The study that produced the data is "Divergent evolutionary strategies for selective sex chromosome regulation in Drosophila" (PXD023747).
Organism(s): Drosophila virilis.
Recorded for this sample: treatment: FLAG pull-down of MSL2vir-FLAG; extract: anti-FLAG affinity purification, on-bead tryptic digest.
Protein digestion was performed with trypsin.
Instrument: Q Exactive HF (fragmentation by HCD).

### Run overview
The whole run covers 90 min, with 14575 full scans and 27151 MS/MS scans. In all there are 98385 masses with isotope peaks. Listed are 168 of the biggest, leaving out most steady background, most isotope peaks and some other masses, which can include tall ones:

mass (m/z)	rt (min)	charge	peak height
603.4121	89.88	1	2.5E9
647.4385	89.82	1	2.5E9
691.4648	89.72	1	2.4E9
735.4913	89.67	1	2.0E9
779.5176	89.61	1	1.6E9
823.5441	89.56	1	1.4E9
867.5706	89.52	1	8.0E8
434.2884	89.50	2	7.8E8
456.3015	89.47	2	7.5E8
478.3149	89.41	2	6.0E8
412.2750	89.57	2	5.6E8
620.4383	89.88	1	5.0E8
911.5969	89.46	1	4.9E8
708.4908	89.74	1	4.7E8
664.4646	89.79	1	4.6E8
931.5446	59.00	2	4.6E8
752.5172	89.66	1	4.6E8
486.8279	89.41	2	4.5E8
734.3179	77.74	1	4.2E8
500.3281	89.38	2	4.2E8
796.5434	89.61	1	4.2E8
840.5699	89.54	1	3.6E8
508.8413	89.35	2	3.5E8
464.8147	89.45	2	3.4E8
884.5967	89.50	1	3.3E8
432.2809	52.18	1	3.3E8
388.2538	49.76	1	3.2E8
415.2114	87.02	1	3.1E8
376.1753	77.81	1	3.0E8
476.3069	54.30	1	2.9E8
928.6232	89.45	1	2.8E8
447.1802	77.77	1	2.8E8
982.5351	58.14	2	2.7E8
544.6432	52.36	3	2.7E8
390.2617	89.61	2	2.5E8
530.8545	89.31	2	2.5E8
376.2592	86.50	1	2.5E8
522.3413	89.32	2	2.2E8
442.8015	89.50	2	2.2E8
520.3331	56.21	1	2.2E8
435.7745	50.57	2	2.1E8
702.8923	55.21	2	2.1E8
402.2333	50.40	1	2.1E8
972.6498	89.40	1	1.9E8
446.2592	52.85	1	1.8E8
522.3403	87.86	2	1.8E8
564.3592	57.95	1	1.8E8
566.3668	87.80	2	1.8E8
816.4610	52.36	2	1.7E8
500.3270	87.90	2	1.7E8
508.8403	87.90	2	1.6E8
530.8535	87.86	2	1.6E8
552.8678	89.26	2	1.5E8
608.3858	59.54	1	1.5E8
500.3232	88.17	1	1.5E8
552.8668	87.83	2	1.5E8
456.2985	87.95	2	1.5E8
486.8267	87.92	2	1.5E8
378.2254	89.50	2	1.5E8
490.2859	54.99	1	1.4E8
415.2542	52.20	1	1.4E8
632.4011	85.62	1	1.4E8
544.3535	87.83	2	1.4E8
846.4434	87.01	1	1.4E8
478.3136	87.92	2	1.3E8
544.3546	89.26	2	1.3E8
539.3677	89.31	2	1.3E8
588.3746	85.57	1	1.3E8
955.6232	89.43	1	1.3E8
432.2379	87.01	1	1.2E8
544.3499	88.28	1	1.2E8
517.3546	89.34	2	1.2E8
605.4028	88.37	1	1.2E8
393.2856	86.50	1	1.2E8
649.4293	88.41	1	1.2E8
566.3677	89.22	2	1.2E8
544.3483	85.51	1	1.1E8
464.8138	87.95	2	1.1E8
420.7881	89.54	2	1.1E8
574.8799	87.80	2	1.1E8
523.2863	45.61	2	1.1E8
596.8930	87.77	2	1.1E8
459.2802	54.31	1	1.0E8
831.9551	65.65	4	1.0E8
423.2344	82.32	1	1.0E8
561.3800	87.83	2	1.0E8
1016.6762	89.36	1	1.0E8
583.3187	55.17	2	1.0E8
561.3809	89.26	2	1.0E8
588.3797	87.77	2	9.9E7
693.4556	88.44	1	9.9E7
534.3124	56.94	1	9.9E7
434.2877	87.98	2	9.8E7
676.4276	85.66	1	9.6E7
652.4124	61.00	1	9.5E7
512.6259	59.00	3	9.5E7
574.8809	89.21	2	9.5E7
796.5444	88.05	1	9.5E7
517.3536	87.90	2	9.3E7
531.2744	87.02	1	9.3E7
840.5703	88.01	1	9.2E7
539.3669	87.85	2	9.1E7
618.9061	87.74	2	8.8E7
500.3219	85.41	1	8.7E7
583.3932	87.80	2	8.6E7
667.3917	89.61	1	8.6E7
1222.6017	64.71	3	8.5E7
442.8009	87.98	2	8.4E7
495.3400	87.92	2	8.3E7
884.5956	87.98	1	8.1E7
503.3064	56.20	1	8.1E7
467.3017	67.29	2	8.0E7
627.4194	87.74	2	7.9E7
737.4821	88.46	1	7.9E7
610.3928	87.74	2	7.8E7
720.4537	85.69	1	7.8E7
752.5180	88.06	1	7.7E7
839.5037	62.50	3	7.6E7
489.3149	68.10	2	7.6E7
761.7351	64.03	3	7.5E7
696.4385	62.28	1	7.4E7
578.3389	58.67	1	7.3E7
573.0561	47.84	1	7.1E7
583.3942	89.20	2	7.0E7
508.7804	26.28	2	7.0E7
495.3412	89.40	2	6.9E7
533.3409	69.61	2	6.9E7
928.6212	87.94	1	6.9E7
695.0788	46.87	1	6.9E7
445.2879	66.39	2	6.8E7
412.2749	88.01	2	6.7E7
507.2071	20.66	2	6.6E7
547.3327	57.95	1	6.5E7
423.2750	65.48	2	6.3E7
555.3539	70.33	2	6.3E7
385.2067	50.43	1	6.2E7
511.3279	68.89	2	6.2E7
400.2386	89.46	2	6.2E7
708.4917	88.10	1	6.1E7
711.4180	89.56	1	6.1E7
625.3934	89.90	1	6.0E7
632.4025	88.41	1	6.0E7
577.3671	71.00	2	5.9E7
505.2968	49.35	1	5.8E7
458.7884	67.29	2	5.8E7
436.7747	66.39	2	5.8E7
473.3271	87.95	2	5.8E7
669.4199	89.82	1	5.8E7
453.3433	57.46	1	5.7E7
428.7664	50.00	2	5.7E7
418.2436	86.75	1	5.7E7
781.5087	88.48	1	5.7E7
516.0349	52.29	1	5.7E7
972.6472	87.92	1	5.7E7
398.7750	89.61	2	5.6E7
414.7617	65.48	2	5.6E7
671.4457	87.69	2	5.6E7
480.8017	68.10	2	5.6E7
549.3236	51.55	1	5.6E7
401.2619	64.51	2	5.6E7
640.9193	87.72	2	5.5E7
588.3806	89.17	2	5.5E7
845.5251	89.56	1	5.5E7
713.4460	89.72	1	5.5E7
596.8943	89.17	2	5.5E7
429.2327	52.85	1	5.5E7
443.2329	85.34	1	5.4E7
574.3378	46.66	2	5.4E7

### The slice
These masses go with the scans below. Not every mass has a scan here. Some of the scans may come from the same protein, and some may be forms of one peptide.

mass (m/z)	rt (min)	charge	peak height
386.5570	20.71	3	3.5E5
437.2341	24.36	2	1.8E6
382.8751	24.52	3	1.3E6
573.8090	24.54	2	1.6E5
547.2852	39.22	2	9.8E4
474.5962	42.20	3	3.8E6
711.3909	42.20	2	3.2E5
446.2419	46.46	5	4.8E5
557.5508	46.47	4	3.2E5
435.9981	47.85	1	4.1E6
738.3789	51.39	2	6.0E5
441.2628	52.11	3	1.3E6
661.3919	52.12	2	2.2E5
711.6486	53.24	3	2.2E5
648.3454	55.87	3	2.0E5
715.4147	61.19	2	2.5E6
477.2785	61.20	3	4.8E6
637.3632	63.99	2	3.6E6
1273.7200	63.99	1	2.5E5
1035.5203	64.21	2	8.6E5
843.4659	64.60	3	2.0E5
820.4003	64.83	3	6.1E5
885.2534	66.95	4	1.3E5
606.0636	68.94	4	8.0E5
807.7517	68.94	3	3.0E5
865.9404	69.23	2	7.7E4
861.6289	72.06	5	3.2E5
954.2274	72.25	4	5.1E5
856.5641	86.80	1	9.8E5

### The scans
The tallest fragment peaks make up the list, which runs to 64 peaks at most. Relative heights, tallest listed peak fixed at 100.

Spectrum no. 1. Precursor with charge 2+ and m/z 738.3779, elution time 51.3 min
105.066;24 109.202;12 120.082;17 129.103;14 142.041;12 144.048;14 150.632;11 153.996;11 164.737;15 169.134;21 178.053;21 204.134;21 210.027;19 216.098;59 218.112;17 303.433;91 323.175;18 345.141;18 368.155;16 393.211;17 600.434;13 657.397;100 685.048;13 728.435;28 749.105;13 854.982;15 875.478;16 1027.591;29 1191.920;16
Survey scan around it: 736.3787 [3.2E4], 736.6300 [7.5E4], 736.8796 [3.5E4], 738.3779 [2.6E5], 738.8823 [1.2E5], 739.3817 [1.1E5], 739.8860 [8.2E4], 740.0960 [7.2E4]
Peak annotations:
y2 204.13
y7 657.40
y8 728.44
b2 216.10
b3 345.14
y1-H2O 129.10
imm(F) 120.08
Interpretation: SQEQQFAPAATIGK
Probability correct: 90%

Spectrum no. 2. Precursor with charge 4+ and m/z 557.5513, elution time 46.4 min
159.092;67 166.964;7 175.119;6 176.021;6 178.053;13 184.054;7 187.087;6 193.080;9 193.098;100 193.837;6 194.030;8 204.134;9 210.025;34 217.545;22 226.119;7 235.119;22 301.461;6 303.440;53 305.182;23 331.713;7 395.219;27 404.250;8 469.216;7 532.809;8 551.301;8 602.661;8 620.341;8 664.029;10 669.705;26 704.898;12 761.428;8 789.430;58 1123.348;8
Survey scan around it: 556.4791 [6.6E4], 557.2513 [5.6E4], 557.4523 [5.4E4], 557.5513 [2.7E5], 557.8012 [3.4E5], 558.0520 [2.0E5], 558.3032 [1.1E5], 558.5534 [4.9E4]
Peak annotations:
y2 204.13
y3 305.18
y4 404.25
y7 789.43
y7(2+) 395.22
y13(2+) 704.90
y14(2+) 761.43
y18(3+) 669.71
b10(2+) 551.30
a2 193.10
PH internal 235.12
imm(W) 159.09
Interpretation: GYWGNKIGKPHTVPC[Carbamidomethyl]KVTGK
Probability correct: 90%

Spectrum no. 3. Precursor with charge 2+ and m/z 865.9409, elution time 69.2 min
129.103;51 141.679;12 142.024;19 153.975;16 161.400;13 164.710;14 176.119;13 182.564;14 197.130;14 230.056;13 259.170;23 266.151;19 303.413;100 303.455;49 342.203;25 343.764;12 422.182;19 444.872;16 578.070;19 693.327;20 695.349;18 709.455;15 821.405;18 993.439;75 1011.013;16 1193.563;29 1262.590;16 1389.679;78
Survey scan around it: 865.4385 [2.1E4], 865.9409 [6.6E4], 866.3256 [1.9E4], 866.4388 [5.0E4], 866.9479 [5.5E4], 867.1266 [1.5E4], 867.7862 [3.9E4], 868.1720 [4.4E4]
Peak annotations: -
Interpretation: unknown

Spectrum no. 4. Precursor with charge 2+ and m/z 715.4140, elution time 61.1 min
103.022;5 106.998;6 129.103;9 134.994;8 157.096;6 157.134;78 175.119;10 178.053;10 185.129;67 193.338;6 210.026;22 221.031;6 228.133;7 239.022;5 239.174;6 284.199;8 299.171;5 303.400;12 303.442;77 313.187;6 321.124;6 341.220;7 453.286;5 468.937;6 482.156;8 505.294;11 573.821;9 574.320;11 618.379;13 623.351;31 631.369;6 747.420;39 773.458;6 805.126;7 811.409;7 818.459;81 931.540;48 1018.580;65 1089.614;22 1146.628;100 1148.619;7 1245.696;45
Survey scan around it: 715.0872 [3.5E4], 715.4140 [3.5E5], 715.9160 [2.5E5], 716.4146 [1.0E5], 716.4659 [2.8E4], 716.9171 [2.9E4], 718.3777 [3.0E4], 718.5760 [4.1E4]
Peak annotations:
y1 175.12
y4 505.29
y5 618.38
y6 747.42
y7 818.46
y8 931.54
y9 1018.58
y10 1089.61
y11 1146.63
y11(2+) 573.82
y12 1245.70
y12(2+) 623.35
b2 185.13
b3 284.20
b4 341.22
a2 157.13
VG-CO internal 129.10
VG internal 157.10
VGA internal 228.13
y11(2+) iso1 574.32
Interpretation: AIVGASLAEIMAKR
Probability correct: 99%

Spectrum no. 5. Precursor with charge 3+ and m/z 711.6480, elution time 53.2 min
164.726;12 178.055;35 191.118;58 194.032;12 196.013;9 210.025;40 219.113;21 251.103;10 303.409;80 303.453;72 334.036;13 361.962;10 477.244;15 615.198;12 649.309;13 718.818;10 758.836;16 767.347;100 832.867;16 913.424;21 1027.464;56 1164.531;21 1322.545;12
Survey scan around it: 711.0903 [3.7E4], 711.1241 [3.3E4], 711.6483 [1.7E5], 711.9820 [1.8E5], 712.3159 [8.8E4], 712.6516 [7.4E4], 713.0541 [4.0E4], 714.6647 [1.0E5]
Peak annotations:
y6 649.31
y8 913.42
y9 1027.46
y10 1164.53
y13(2+) 718.82
y14(2+) 767.35
y15(2+) 832.87
b2 219.11
y14-NH3(2+) 758.84
a2 191.12
YS internal 251.10
Interpretation: FAYSMPNSAHNTYMGASQR
Probability correct: 90%

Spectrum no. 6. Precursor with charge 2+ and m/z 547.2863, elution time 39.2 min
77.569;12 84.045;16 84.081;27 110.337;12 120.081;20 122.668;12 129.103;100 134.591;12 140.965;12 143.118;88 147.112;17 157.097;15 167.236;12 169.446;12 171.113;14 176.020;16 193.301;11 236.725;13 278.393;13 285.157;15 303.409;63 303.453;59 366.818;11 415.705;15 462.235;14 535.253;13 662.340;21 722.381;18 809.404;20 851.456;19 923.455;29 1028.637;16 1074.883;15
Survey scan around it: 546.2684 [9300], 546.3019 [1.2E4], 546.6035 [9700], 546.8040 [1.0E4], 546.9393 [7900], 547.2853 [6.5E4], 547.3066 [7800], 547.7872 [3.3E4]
Peak annotations:
y1 147.11
y7 662.34
y8 809.40
y9 923.46
y9(2+) 462.24
b2 171.11
b3 285.16
y1-H2O 129.10
a2 143.12
imm(K-NH3) 84.08
imm(F) 120.08
Interpretation: AVNFKDASGGK
Probability correct: 90%

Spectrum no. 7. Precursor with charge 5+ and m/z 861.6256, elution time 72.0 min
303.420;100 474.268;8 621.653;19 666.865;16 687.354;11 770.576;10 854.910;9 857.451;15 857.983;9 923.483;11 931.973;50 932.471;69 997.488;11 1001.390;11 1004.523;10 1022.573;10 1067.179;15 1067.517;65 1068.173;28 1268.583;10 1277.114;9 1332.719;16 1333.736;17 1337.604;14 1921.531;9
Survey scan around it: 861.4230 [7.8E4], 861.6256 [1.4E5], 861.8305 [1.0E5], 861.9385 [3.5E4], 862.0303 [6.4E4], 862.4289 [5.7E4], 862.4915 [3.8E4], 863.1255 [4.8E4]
Peak annotations:
y10 1332.72
y10(2+) 666.87
y15(2+) 931.97
y15(3+) 621.65
y27(3+) 1067.52
b7 687.35
b9 857.45
b10 1004.52
y15(2+) iso1 932.47
Interpretation: IGYNPAAVAFVPISGWHGDN[Deamidated]MLEPSTNMPWFKGWKVER isolated at M+1
Probability correct: 30%
Competing matches: IGYNPAAVAFVPISGWHGDNMLEPSTNMPWFKGWKVER isolated at M+2, 15%; IGYNPAAVAFVPISGWHGDNMLEPSTN[Deamidated]MPWFKGWKVER isolated at M+1, 15%
A deamidated peptide is hard to tell from a heavier isotope of the unmodified one.

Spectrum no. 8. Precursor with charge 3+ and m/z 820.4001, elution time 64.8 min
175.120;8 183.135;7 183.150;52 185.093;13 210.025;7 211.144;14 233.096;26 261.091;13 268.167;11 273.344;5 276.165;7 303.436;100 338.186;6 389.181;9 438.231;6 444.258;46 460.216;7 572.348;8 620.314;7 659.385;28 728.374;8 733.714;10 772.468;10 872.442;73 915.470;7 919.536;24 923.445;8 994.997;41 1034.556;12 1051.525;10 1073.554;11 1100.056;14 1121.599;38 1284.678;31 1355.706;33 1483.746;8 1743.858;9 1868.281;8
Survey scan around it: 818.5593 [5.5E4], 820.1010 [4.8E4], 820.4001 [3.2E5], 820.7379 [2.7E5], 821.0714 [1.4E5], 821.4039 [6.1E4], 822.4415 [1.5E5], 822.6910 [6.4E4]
Peak annotations:
y1 175.12
y4 444.26
y5 572.35
y6 659.39
y7 772.47
y8 919.54
y9 1034.56
y10 1121.60
y11 1284.68
y12 1355.71
y13 1483.75
y15 1743.86
y15(2+) 872.44
y18(2+) 995.00
y19(2+) 1051.53
y20(2+) 1100.06
y20(3+) 733.71
b2 261.09
a2 233.10
PL-CO internal 183.15
PL internal 211.14
PLG internal 268.17
PYQ internal 389.18
PYQA internal 460.22
Interpretation: EMPLGSTPYQAYSDFLSKPTAR
Probability correct: 99%

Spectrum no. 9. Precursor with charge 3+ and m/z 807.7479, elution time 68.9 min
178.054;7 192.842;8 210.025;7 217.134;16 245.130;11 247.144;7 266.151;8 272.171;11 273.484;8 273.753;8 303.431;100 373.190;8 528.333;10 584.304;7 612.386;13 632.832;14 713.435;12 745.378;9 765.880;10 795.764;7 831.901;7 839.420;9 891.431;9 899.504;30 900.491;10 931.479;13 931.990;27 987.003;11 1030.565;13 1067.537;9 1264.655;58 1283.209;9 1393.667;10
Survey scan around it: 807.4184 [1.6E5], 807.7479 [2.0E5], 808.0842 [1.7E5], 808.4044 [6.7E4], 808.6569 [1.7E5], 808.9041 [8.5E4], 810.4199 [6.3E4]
Peak annotations:
y2 272.17
y6 612.39
y7 713.44
y8 899.50
y9 1030.57
y10(2+) 584.30
y11 1264.66
y11(2+) 632.83
y13(2+) 765.88
y14(2+) 839.42
y16(2+) 931.48
y19(3+) 745.38
y17-NH3(2+) 987.00
b3-H2O 266.15
PF-CO internal 217.13
PF internal 245.13
Interpretation: VSPFQALFHEPHMWTGLAVPR isolated at M+1
Probability correct: 90%
Competing matches: VSPFQ[Deamidated]ALFHEPHMWTGLAVPR, 10%
A deamidated peptide is hard to tell from a heavier isotope of the unmodified one.

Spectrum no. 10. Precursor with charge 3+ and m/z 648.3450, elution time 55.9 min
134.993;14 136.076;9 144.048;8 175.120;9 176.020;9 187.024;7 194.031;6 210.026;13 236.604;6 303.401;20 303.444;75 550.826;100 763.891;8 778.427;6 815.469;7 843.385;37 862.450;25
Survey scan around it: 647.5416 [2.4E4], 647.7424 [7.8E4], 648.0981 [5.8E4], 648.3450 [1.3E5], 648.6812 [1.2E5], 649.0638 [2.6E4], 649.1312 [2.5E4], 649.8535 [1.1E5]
Peak annotations:
y1 175.12
y9(2+) 550.83
b7 843.39
b13(2+) 763.89
Interpretation: AEERLEDERLATIIER
Probability correct: 60%

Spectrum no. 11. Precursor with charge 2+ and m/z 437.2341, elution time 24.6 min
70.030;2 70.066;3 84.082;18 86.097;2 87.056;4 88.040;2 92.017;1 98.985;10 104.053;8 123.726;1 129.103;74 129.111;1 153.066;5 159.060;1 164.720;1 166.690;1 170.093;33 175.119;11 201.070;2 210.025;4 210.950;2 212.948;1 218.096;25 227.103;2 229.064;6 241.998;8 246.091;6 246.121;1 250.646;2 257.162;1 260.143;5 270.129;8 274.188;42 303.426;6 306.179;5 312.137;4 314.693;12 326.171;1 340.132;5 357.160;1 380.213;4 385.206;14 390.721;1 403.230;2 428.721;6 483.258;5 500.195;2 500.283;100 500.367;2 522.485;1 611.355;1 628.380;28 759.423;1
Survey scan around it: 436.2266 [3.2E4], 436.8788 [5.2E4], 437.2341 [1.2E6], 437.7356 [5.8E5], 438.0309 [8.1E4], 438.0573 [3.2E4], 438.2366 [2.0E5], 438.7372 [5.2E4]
Peak annotations:
y1 175.12
y2 274.19
y3 403.23
y4 500.28
y4(2+) 250.65
y5 628.38
y5(2+) 314.69
y6 759.42
y6(2+) 380.21
b2 246.09
y2-NH3 257.16
y4-NH3 483.26
y5-NH3 611.36
y5-NH3(2+) 306.18
b2-NH3 229.06
b3-NH3 357.16
a1 87.06
a2 218.10
prec-NH3(2+) 428.72
PE internal 227.10
MK internal 260.14
PEV internal 326.17
imm(P) 70.07
imm(K-NH3) 84.08
imm(M) 104.05
Interpretation: NMKPEVR
Probability correct: 99%

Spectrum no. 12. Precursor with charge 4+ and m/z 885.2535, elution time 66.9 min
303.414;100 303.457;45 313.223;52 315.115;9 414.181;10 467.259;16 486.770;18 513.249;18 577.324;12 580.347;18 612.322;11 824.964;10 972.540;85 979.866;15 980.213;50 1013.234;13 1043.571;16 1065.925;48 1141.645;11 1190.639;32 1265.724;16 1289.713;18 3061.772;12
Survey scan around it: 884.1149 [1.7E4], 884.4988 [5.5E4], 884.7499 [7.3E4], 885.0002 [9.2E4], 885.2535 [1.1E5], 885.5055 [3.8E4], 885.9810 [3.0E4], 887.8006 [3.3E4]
Peak annotations:
y5 577.32
y9 972.54
y9(2+) 486.77
y10 1043.57
y11 1190.64
y12 1289.71
y28(3+) 979.87
y22-H2O(2+) 1141.65
b7-H2O 580.35
PGC[Carbamidomethyl]V internal 414.18
PGC[Carbamidomethyl]VV internal 513.25
Interpretation: IGGIGTVPVGRVETGVLKPGC[Carbamidomethyl]VVVFAPANITTEVK isolated at M+3
Probability correct: 60%

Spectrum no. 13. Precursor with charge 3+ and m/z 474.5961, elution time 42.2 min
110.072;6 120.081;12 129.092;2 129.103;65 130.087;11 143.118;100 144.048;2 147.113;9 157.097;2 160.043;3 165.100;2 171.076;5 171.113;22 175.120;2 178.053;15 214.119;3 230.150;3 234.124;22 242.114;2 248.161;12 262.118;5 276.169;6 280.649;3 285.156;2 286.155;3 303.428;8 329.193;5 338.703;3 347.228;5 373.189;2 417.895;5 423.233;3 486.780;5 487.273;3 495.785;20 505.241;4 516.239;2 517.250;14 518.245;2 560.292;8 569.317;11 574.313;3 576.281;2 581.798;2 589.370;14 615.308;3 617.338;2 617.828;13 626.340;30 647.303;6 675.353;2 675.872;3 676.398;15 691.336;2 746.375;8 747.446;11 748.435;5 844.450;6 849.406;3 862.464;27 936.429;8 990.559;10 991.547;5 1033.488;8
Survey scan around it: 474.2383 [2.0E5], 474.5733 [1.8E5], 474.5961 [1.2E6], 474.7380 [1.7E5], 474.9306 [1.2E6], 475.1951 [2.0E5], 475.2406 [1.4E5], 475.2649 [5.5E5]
Relative to scan 6, the neutral mass is about 328.21 Da heavier. Shared peaks include that scan's b2, b3 and y1. Shifted by that mass, divided by the ion's charge: scan 6's y7 to 990.56 (y10 here), y9(2+) to 626.34 (y12(2+) here).
Peak annotations:
y1 147.11
y2 248.16
y3 347.23
y6 589.37
y7 676.40
y7(2+) 338.70
y8 747.45
y9 862.46
y10 990.56
y10(2+) 495.79
y11(2+) 569.32
y12(2+) 626.34
y12(3+) 417.90
y13(2+) 675.87
b2 171.11
b3 285.16
b6 675.35
b7 746.38
y1-H2O 129.10
y1-NH3 130.09
y2-H2O 230.15
y9-H2O 844.45
y10-H2O(2+) 486.78
y10-NH3(2+) 487.27
y12-H2O(2+) 617.34
y12-NH3(2+) 617.83
a2 143.12
VN internal 214.12
NF-CO internal 234.12
NF internal 262.12
NFKD internal 505.24
imm(F) 120.08
Interpretation: AVNFKDASGGKVTK
Probability correct: 99%
Another precursor seems to contribute: KSTAPSGTMHFTR, 3+, precursor 474.24. Ions: y1 175.12, y2 276.17, y3 423.23, y4 560.29, y5 691.34, y7 849.41, y9 1033.49

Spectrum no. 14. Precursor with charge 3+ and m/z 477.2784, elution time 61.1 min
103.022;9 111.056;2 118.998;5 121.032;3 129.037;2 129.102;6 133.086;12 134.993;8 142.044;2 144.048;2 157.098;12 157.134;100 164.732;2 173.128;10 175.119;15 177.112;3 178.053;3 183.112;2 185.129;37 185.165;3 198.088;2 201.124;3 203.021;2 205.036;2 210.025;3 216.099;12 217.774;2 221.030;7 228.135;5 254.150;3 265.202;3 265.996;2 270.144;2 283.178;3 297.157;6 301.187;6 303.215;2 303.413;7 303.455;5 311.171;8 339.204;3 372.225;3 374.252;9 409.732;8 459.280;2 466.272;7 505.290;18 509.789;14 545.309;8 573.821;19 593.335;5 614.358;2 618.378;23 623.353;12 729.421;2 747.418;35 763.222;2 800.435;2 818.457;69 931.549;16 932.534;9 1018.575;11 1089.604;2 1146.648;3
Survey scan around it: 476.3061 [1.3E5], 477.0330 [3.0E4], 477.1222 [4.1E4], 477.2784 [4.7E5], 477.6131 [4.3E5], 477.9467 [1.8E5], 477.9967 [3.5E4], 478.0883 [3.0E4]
The same neutral mass as scan 4, at another charge and at about the same time. Shared peaks include scan 4's y5, y6, y7, y8, y9, y10, y11(2+) and y12(2+).
Peak annotations:
y1 175.12
y2 303.22
y3 374.25
y4 505.29
y5 618.38
y6 747.42
y7 818.46
y7(2+) 409.73
y8 931.55
y8(2+) 466.27
y9 1018.58
y9(2+) 509.79
y10 1089.60
y10(2+) 545.31
y11(2+) 573.82
y12(2+) 623.35
b2 185.13
a2 157.13
VG-CO internal 129.10
VG internal 157.10
SL-CO internal 173.13
SL-H2O internal 183.11
GAS-H2O internal 198.09
SL internal 201.12
GAS internal 216.10
VGA internal 228.14
Interpretation: AIVGASLAEIMAKR
Probability correct: 99%

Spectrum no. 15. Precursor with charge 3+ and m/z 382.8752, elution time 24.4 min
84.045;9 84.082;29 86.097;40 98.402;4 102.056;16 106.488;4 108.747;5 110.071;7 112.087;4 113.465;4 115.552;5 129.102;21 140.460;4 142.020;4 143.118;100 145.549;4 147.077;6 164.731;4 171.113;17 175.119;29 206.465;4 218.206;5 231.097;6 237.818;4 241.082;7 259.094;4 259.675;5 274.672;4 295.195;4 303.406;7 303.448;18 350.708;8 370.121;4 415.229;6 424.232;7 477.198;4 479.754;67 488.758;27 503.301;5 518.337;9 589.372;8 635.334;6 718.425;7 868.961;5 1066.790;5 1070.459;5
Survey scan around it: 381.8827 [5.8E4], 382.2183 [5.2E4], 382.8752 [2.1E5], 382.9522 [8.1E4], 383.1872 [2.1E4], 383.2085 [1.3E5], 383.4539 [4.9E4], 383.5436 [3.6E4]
Peak annotations:
y1 175.12
y4 518.34
y4(2+) 259.68
y5 589.37
y5(2+) 295.20
y6 718.43
y7(2+) 424.23
y8(2+) 488.76
b2 171.11
y6-H2O(2+) 350.71
y7-H2O(2+) 415.23
y8-H2O(2+) 479.75
a2 143.12
EE-CO internal 231.10
EE-H2O internal 241.08
EE internal 259.09
imm(E-H2O) 84.05
imm(K-NH3) 84.08
imm(L/I) 86.10
imm(E) 102.06
imm(R-NH3) 112.09
Interpretation: GIEEEASKKR
Probability correct: 99%

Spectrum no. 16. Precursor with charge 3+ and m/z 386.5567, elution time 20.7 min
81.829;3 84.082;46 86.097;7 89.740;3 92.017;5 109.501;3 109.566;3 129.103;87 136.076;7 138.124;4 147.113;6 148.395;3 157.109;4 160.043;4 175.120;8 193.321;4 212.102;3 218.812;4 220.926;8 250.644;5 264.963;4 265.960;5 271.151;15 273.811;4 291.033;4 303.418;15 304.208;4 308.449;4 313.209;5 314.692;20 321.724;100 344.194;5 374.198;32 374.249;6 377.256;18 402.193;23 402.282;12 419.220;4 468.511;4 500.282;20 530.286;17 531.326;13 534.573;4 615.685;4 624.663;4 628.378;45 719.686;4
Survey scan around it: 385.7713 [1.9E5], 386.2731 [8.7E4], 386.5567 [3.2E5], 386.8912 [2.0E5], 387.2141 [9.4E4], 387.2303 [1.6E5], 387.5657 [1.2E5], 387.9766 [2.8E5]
Peak annotations:
y1 147.11
y3 402.28
y4 531.33
y5 628.38
y5(2+) 314.69
b2 271.15
b3 402.19
b4 530.29
y1-H2O 129.10
b7-H2O(2+) 419.22
a3 374.20
imm(K-NH3) 84.08
Interpretation: RNMKPEVRK
Probability correct: 99%

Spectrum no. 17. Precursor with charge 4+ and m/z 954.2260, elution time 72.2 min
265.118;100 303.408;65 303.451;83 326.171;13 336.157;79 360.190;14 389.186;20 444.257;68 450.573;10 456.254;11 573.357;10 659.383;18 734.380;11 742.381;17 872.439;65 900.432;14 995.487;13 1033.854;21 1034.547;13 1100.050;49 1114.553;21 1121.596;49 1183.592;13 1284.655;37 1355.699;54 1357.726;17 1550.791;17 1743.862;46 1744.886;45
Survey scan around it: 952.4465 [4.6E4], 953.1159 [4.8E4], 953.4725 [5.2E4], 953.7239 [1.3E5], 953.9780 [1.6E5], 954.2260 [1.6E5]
Peak annotations:
y4 444.26
y6 659.38
y10 1121.60
y11 1284.66
y12 1355.70
y13(2+) 742.38
y15 1743.86
y15(2+) 872.44
y20(2+) 1100.05
b2 265.12
b3 336.16
PDL internal 326.17
KEM internal 389.19
Interpretation: TYAYLTPDLWKEMPLGSTPYQAYSDFLSKPTAR isolated at M+3
Probability correct: 90%

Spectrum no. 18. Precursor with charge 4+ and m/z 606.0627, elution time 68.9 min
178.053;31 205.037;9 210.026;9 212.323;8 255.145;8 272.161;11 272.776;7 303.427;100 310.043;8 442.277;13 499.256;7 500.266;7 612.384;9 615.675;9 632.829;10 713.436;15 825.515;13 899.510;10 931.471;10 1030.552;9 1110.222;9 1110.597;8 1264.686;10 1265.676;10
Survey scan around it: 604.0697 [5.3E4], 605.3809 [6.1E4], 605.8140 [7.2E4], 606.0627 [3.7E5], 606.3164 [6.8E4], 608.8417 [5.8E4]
Peak annotations:
y4 442.28
y6 612.38
y7 713.44
y8 899.51
y9 1030.55
y11 1264.69
y11(2+) 632.83
y16(2+) 931.47
y2-NH3 255.15
TGL internal 272.16
Interpretation: VSPFQALFHEPHMWTGLAVPR isolated at M+1
Probability correct: 80%
Competing matches: VSPFQ[Deamidated]ALFHEPHMWTGLAVPR, 10%
A deamidated peptide is hard to tell from a heavier isotope of the unmodified one.

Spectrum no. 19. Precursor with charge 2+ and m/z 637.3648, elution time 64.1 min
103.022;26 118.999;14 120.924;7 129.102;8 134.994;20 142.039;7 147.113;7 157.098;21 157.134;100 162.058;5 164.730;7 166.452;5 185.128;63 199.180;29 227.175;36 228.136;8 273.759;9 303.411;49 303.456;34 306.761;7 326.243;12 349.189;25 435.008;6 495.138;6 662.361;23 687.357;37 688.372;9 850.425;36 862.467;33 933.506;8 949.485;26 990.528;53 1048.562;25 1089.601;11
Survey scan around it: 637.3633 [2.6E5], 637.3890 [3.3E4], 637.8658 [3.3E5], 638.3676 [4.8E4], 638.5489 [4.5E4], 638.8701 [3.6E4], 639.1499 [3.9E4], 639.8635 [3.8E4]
Against scan 14, the neutral mass is about 156.10 Da lighter. Recurring here: scan 14's b2. Shifted by that mass: that scan's y2 to 147.11 (y1 here), y4 to 349.19 (y3 here), y7 to 662.36 (y6 here), y9 to 862.47 (y8 here), y10 to 933.51 (y9 here).
Peak annotations:
y1 147.11
y3 349.19
y6 662.36
y8 862.47
y9 933.51
y10 990.53
y11 1089.60
b2 185.13
y1-H2O 129.10
a2 157.13
VG internal 157.10
VGA internal 228.14
Interpretation: AIVGASLAEIMAK
Probability correct: 99%

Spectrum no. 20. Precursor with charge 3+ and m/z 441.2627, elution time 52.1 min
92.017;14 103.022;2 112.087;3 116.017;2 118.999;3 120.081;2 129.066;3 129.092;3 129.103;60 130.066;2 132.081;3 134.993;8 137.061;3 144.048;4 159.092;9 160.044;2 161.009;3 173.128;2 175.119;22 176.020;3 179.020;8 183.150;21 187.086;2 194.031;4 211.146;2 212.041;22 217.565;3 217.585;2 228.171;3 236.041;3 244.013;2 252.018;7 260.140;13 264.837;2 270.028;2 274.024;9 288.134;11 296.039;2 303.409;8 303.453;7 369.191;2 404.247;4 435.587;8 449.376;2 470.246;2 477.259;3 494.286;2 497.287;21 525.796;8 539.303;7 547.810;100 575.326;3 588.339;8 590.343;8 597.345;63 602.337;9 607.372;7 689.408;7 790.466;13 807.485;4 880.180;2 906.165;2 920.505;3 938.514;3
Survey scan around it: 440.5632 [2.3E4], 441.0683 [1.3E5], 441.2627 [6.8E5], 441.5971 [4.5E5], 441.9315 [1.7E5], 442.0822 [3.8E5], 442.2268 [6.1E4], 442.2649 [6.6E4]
Peak annotations:
y1 175.12
y3 494.29
y4 607.37
y6 807.49
y6(2+) 404.25
y7(2+) 497.29
y8(2+) 547.81
y9(2+) 597.35
b2 228.17
y3-NH3 477.26
y4-NH3 590.34
y5-NH3 689.41
y6-NH3 790.47
y9-H2O(2+) 588.34
b2-NH3 211.15
prec-NH3(3+) 435.59
TW-CO internal 260.14
TW internal 288.13
imm(R-NH3) 112.09
imm(W) 159.09
Interpretation: KVTWTVLYRR
Probability correct: 99%

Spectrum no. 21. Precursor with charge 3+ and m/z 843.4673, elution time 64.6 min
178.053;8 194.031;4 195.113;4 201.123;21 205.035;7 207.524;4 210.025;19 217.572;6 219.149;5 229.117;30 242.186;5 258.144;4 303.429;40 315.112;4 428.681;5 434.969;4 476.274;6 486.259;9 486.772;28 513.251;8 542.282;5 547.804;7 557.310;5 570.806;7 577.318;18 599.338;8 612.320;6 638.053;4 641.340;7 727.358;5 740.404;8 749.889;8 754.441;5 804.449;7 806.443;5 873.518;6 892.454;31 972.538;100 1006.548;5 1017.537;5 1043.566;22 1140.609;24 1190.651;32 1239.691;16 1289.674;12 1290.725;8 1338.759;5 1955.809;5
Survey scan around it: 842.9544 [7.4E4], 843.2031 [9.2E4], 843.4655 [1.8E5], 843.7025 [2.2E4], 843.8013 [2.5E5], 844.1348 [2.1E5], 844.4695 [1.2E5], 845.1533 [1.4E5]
Peak annotations:
y4 476.27
y5 577.32
y7 804.45
y9 972.54
y9(2+) 486.77
y10 1043.57
y11 1190.65
b2 229.12
b5 486.26
b6 599.34
b11 1140.61
b11(2+) 570.81
b12 1239.69
b13 1338.76
a2 201.12
LK internal 242.19
TGV internal 258.14
PGC[Carbamidomethyl] internal 315.11
PGC[Carbamidomethyl]VV internal 513.25
PGC[Carbamidomethyl]VVV internal 612.32
Interpretation: VETGVLKPGC[Carbamidomethyl]VVVFAPANITTEVK
Probability correct: 90%

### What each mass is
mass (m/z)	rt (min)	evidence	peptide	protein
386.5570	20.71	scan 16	RNMKPEVRK	Large ribosomal subunit protein eL24 (B4M8I6)
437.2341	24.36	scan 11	NMKPEVR	Large ribosomal subunit protein eL24 (B4M8I6)
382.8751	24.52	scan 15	GIEEEASKKR	Large ribosomal subunit protein eL24 (B4M8I6)
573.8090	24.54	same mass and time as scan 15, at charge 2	GIEEEASKKR	Large ribosomal subunit protein eL24 (B4M8I6)
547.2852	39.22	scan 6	AVNFKDASGGK	Elongation factor 1-alpha (B4MDX7)
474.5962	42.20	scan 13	AVNFKDASGGKVTK	Elongation factor 1-alpha (B4MDX7)
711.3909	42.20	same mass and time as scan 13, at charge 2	AVNFKDASGGKVTK	Elongation factor 1-alpha (B4MDX7)
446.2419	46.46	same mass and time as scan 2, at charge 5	GYWGNKIGKPHTVPC[Carbamidomethyl]KVTGK	Small ribosomal subunit protein uS5 (B4LRC7)
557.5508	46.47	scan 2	GYWGNKIGKPHTVPC[Carbamidomethyl]KVTGK	Small ribosomal subunit protein uS5 (B4LRC7)
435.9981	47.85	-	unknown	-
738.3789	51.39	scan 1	SQEQQFAPAATIGK	SHSP domain-containing protein (B4LGT2)
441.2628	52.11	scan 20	KVTWTVLYRR	Large ribosomal subunit protein eL24 (B4M8I6)
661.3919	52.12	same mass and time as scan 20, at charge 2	KVTWTVLYRR	Large ribosomal subunit protein eL24 (B4M8I6)
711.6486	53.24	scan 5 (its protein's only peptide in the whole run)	FAYSMPNSAHNTYMGASQR	Major facilitator superfamily (MFS) profile domain-containing protein (B4LLD9) (rests on one peptide)
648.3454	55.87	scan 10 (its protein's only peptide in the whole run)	AEERLEDERLATIIER (uncertain)	Exoribonuclease phosphorolytic domain-containing protein (B4LBL6), if the peptide is right (rests on one peptide)
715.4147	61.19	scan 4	AIVGASLAEIMAKR	Large ribosomal subunit protein eL24 (B4M8I6)
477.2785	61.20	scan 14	AIVGASLAEIMAKR	Large ribosomal subunit protein eL24 (B4M8I6)
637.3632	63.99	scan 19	AIVGASLAEIMAK	Large ribosomal subunit protein eL24 (B4M8I6)
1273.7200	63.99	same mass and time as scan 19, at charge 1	AIVGASLAEIMAK	Large ribosomal subunit protein eL24 (B4M8I6)
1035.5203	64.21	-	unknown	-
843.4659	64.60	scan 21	VETGVLKPGC[Carbamidomethyl]VVVFAPANITTEVK	Elongation factor 1-alpha (B4MDX7)
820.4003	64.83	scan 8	EMPLGSTPYQAYSDFLSKPTAR	Small ribosomal subunit protein uS5 (B4LRC7)
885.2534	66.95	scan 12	IGGIGTVPVGRVETGVLKPGC[Carbamidomethyl]VVVFAPANITTEVK isolated at M+3 (uncertain)	Elongation factor 1-alpha (B4MDX7), if the peptide is right
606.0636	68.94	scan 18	VSPFQALFHEPHMWTGLAVPR isolated at M+1 (uncertain)	SHSP domain-containing protein (B4LGT2)
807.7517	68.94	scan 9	VSPFQALFHEPHMWTGLAVPR isolated at M+1	SHSP domain-containing protein (B4LGT2)
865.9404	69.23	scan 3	unknown	-
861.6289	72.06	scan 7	IGYNPAAVAFVPISGWHGDN[Deamidated]MLEPSTNMPWFKGWKVER isolated at M+1 (only a guess)	Elongation factor 1-alpha (B4MDX7), if the peptide is right
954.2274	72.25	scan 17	TYAYLTPDLWKEMPLGSTPYQAYSDFLSKPTAR isolated at M+3	Small ribosomal subunit protein uS5 (B4LRC7)
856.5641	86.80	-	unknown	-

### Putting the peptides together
- Scans 1, 9 and 18: 2 peptides of SHSP domain-containing protein (Dvir\GJ11476, B4LGT2). These scans cover residues 20-40 and 48-61 of its 131 residues.
- Scans 2, 8 and 17: 3 peptides of Small ribosomal subunit protein uS5 (Dvir\GJ21626, B4LRC7). These scans cover residues 152-171 and 231-263 of its 268 residues.
- Scans 4, 11, 14, 15, 16, 19 and 20: 6 peptides of Large ribosomal subunit protein eL24 (Dvir\GJ18129, B4M8I6). These scans cover residues 48-57, 62-71 and 81-102 of its 155 residues.
- Scans 6, 13 and 21: 3 peptides of Elongation factor 1-alpha (Dvir\GJ17887, B4MDX7). These scans cover residues 267-290 and 440-453 of its 463 residues. Scans 7 and 12 may belong here too.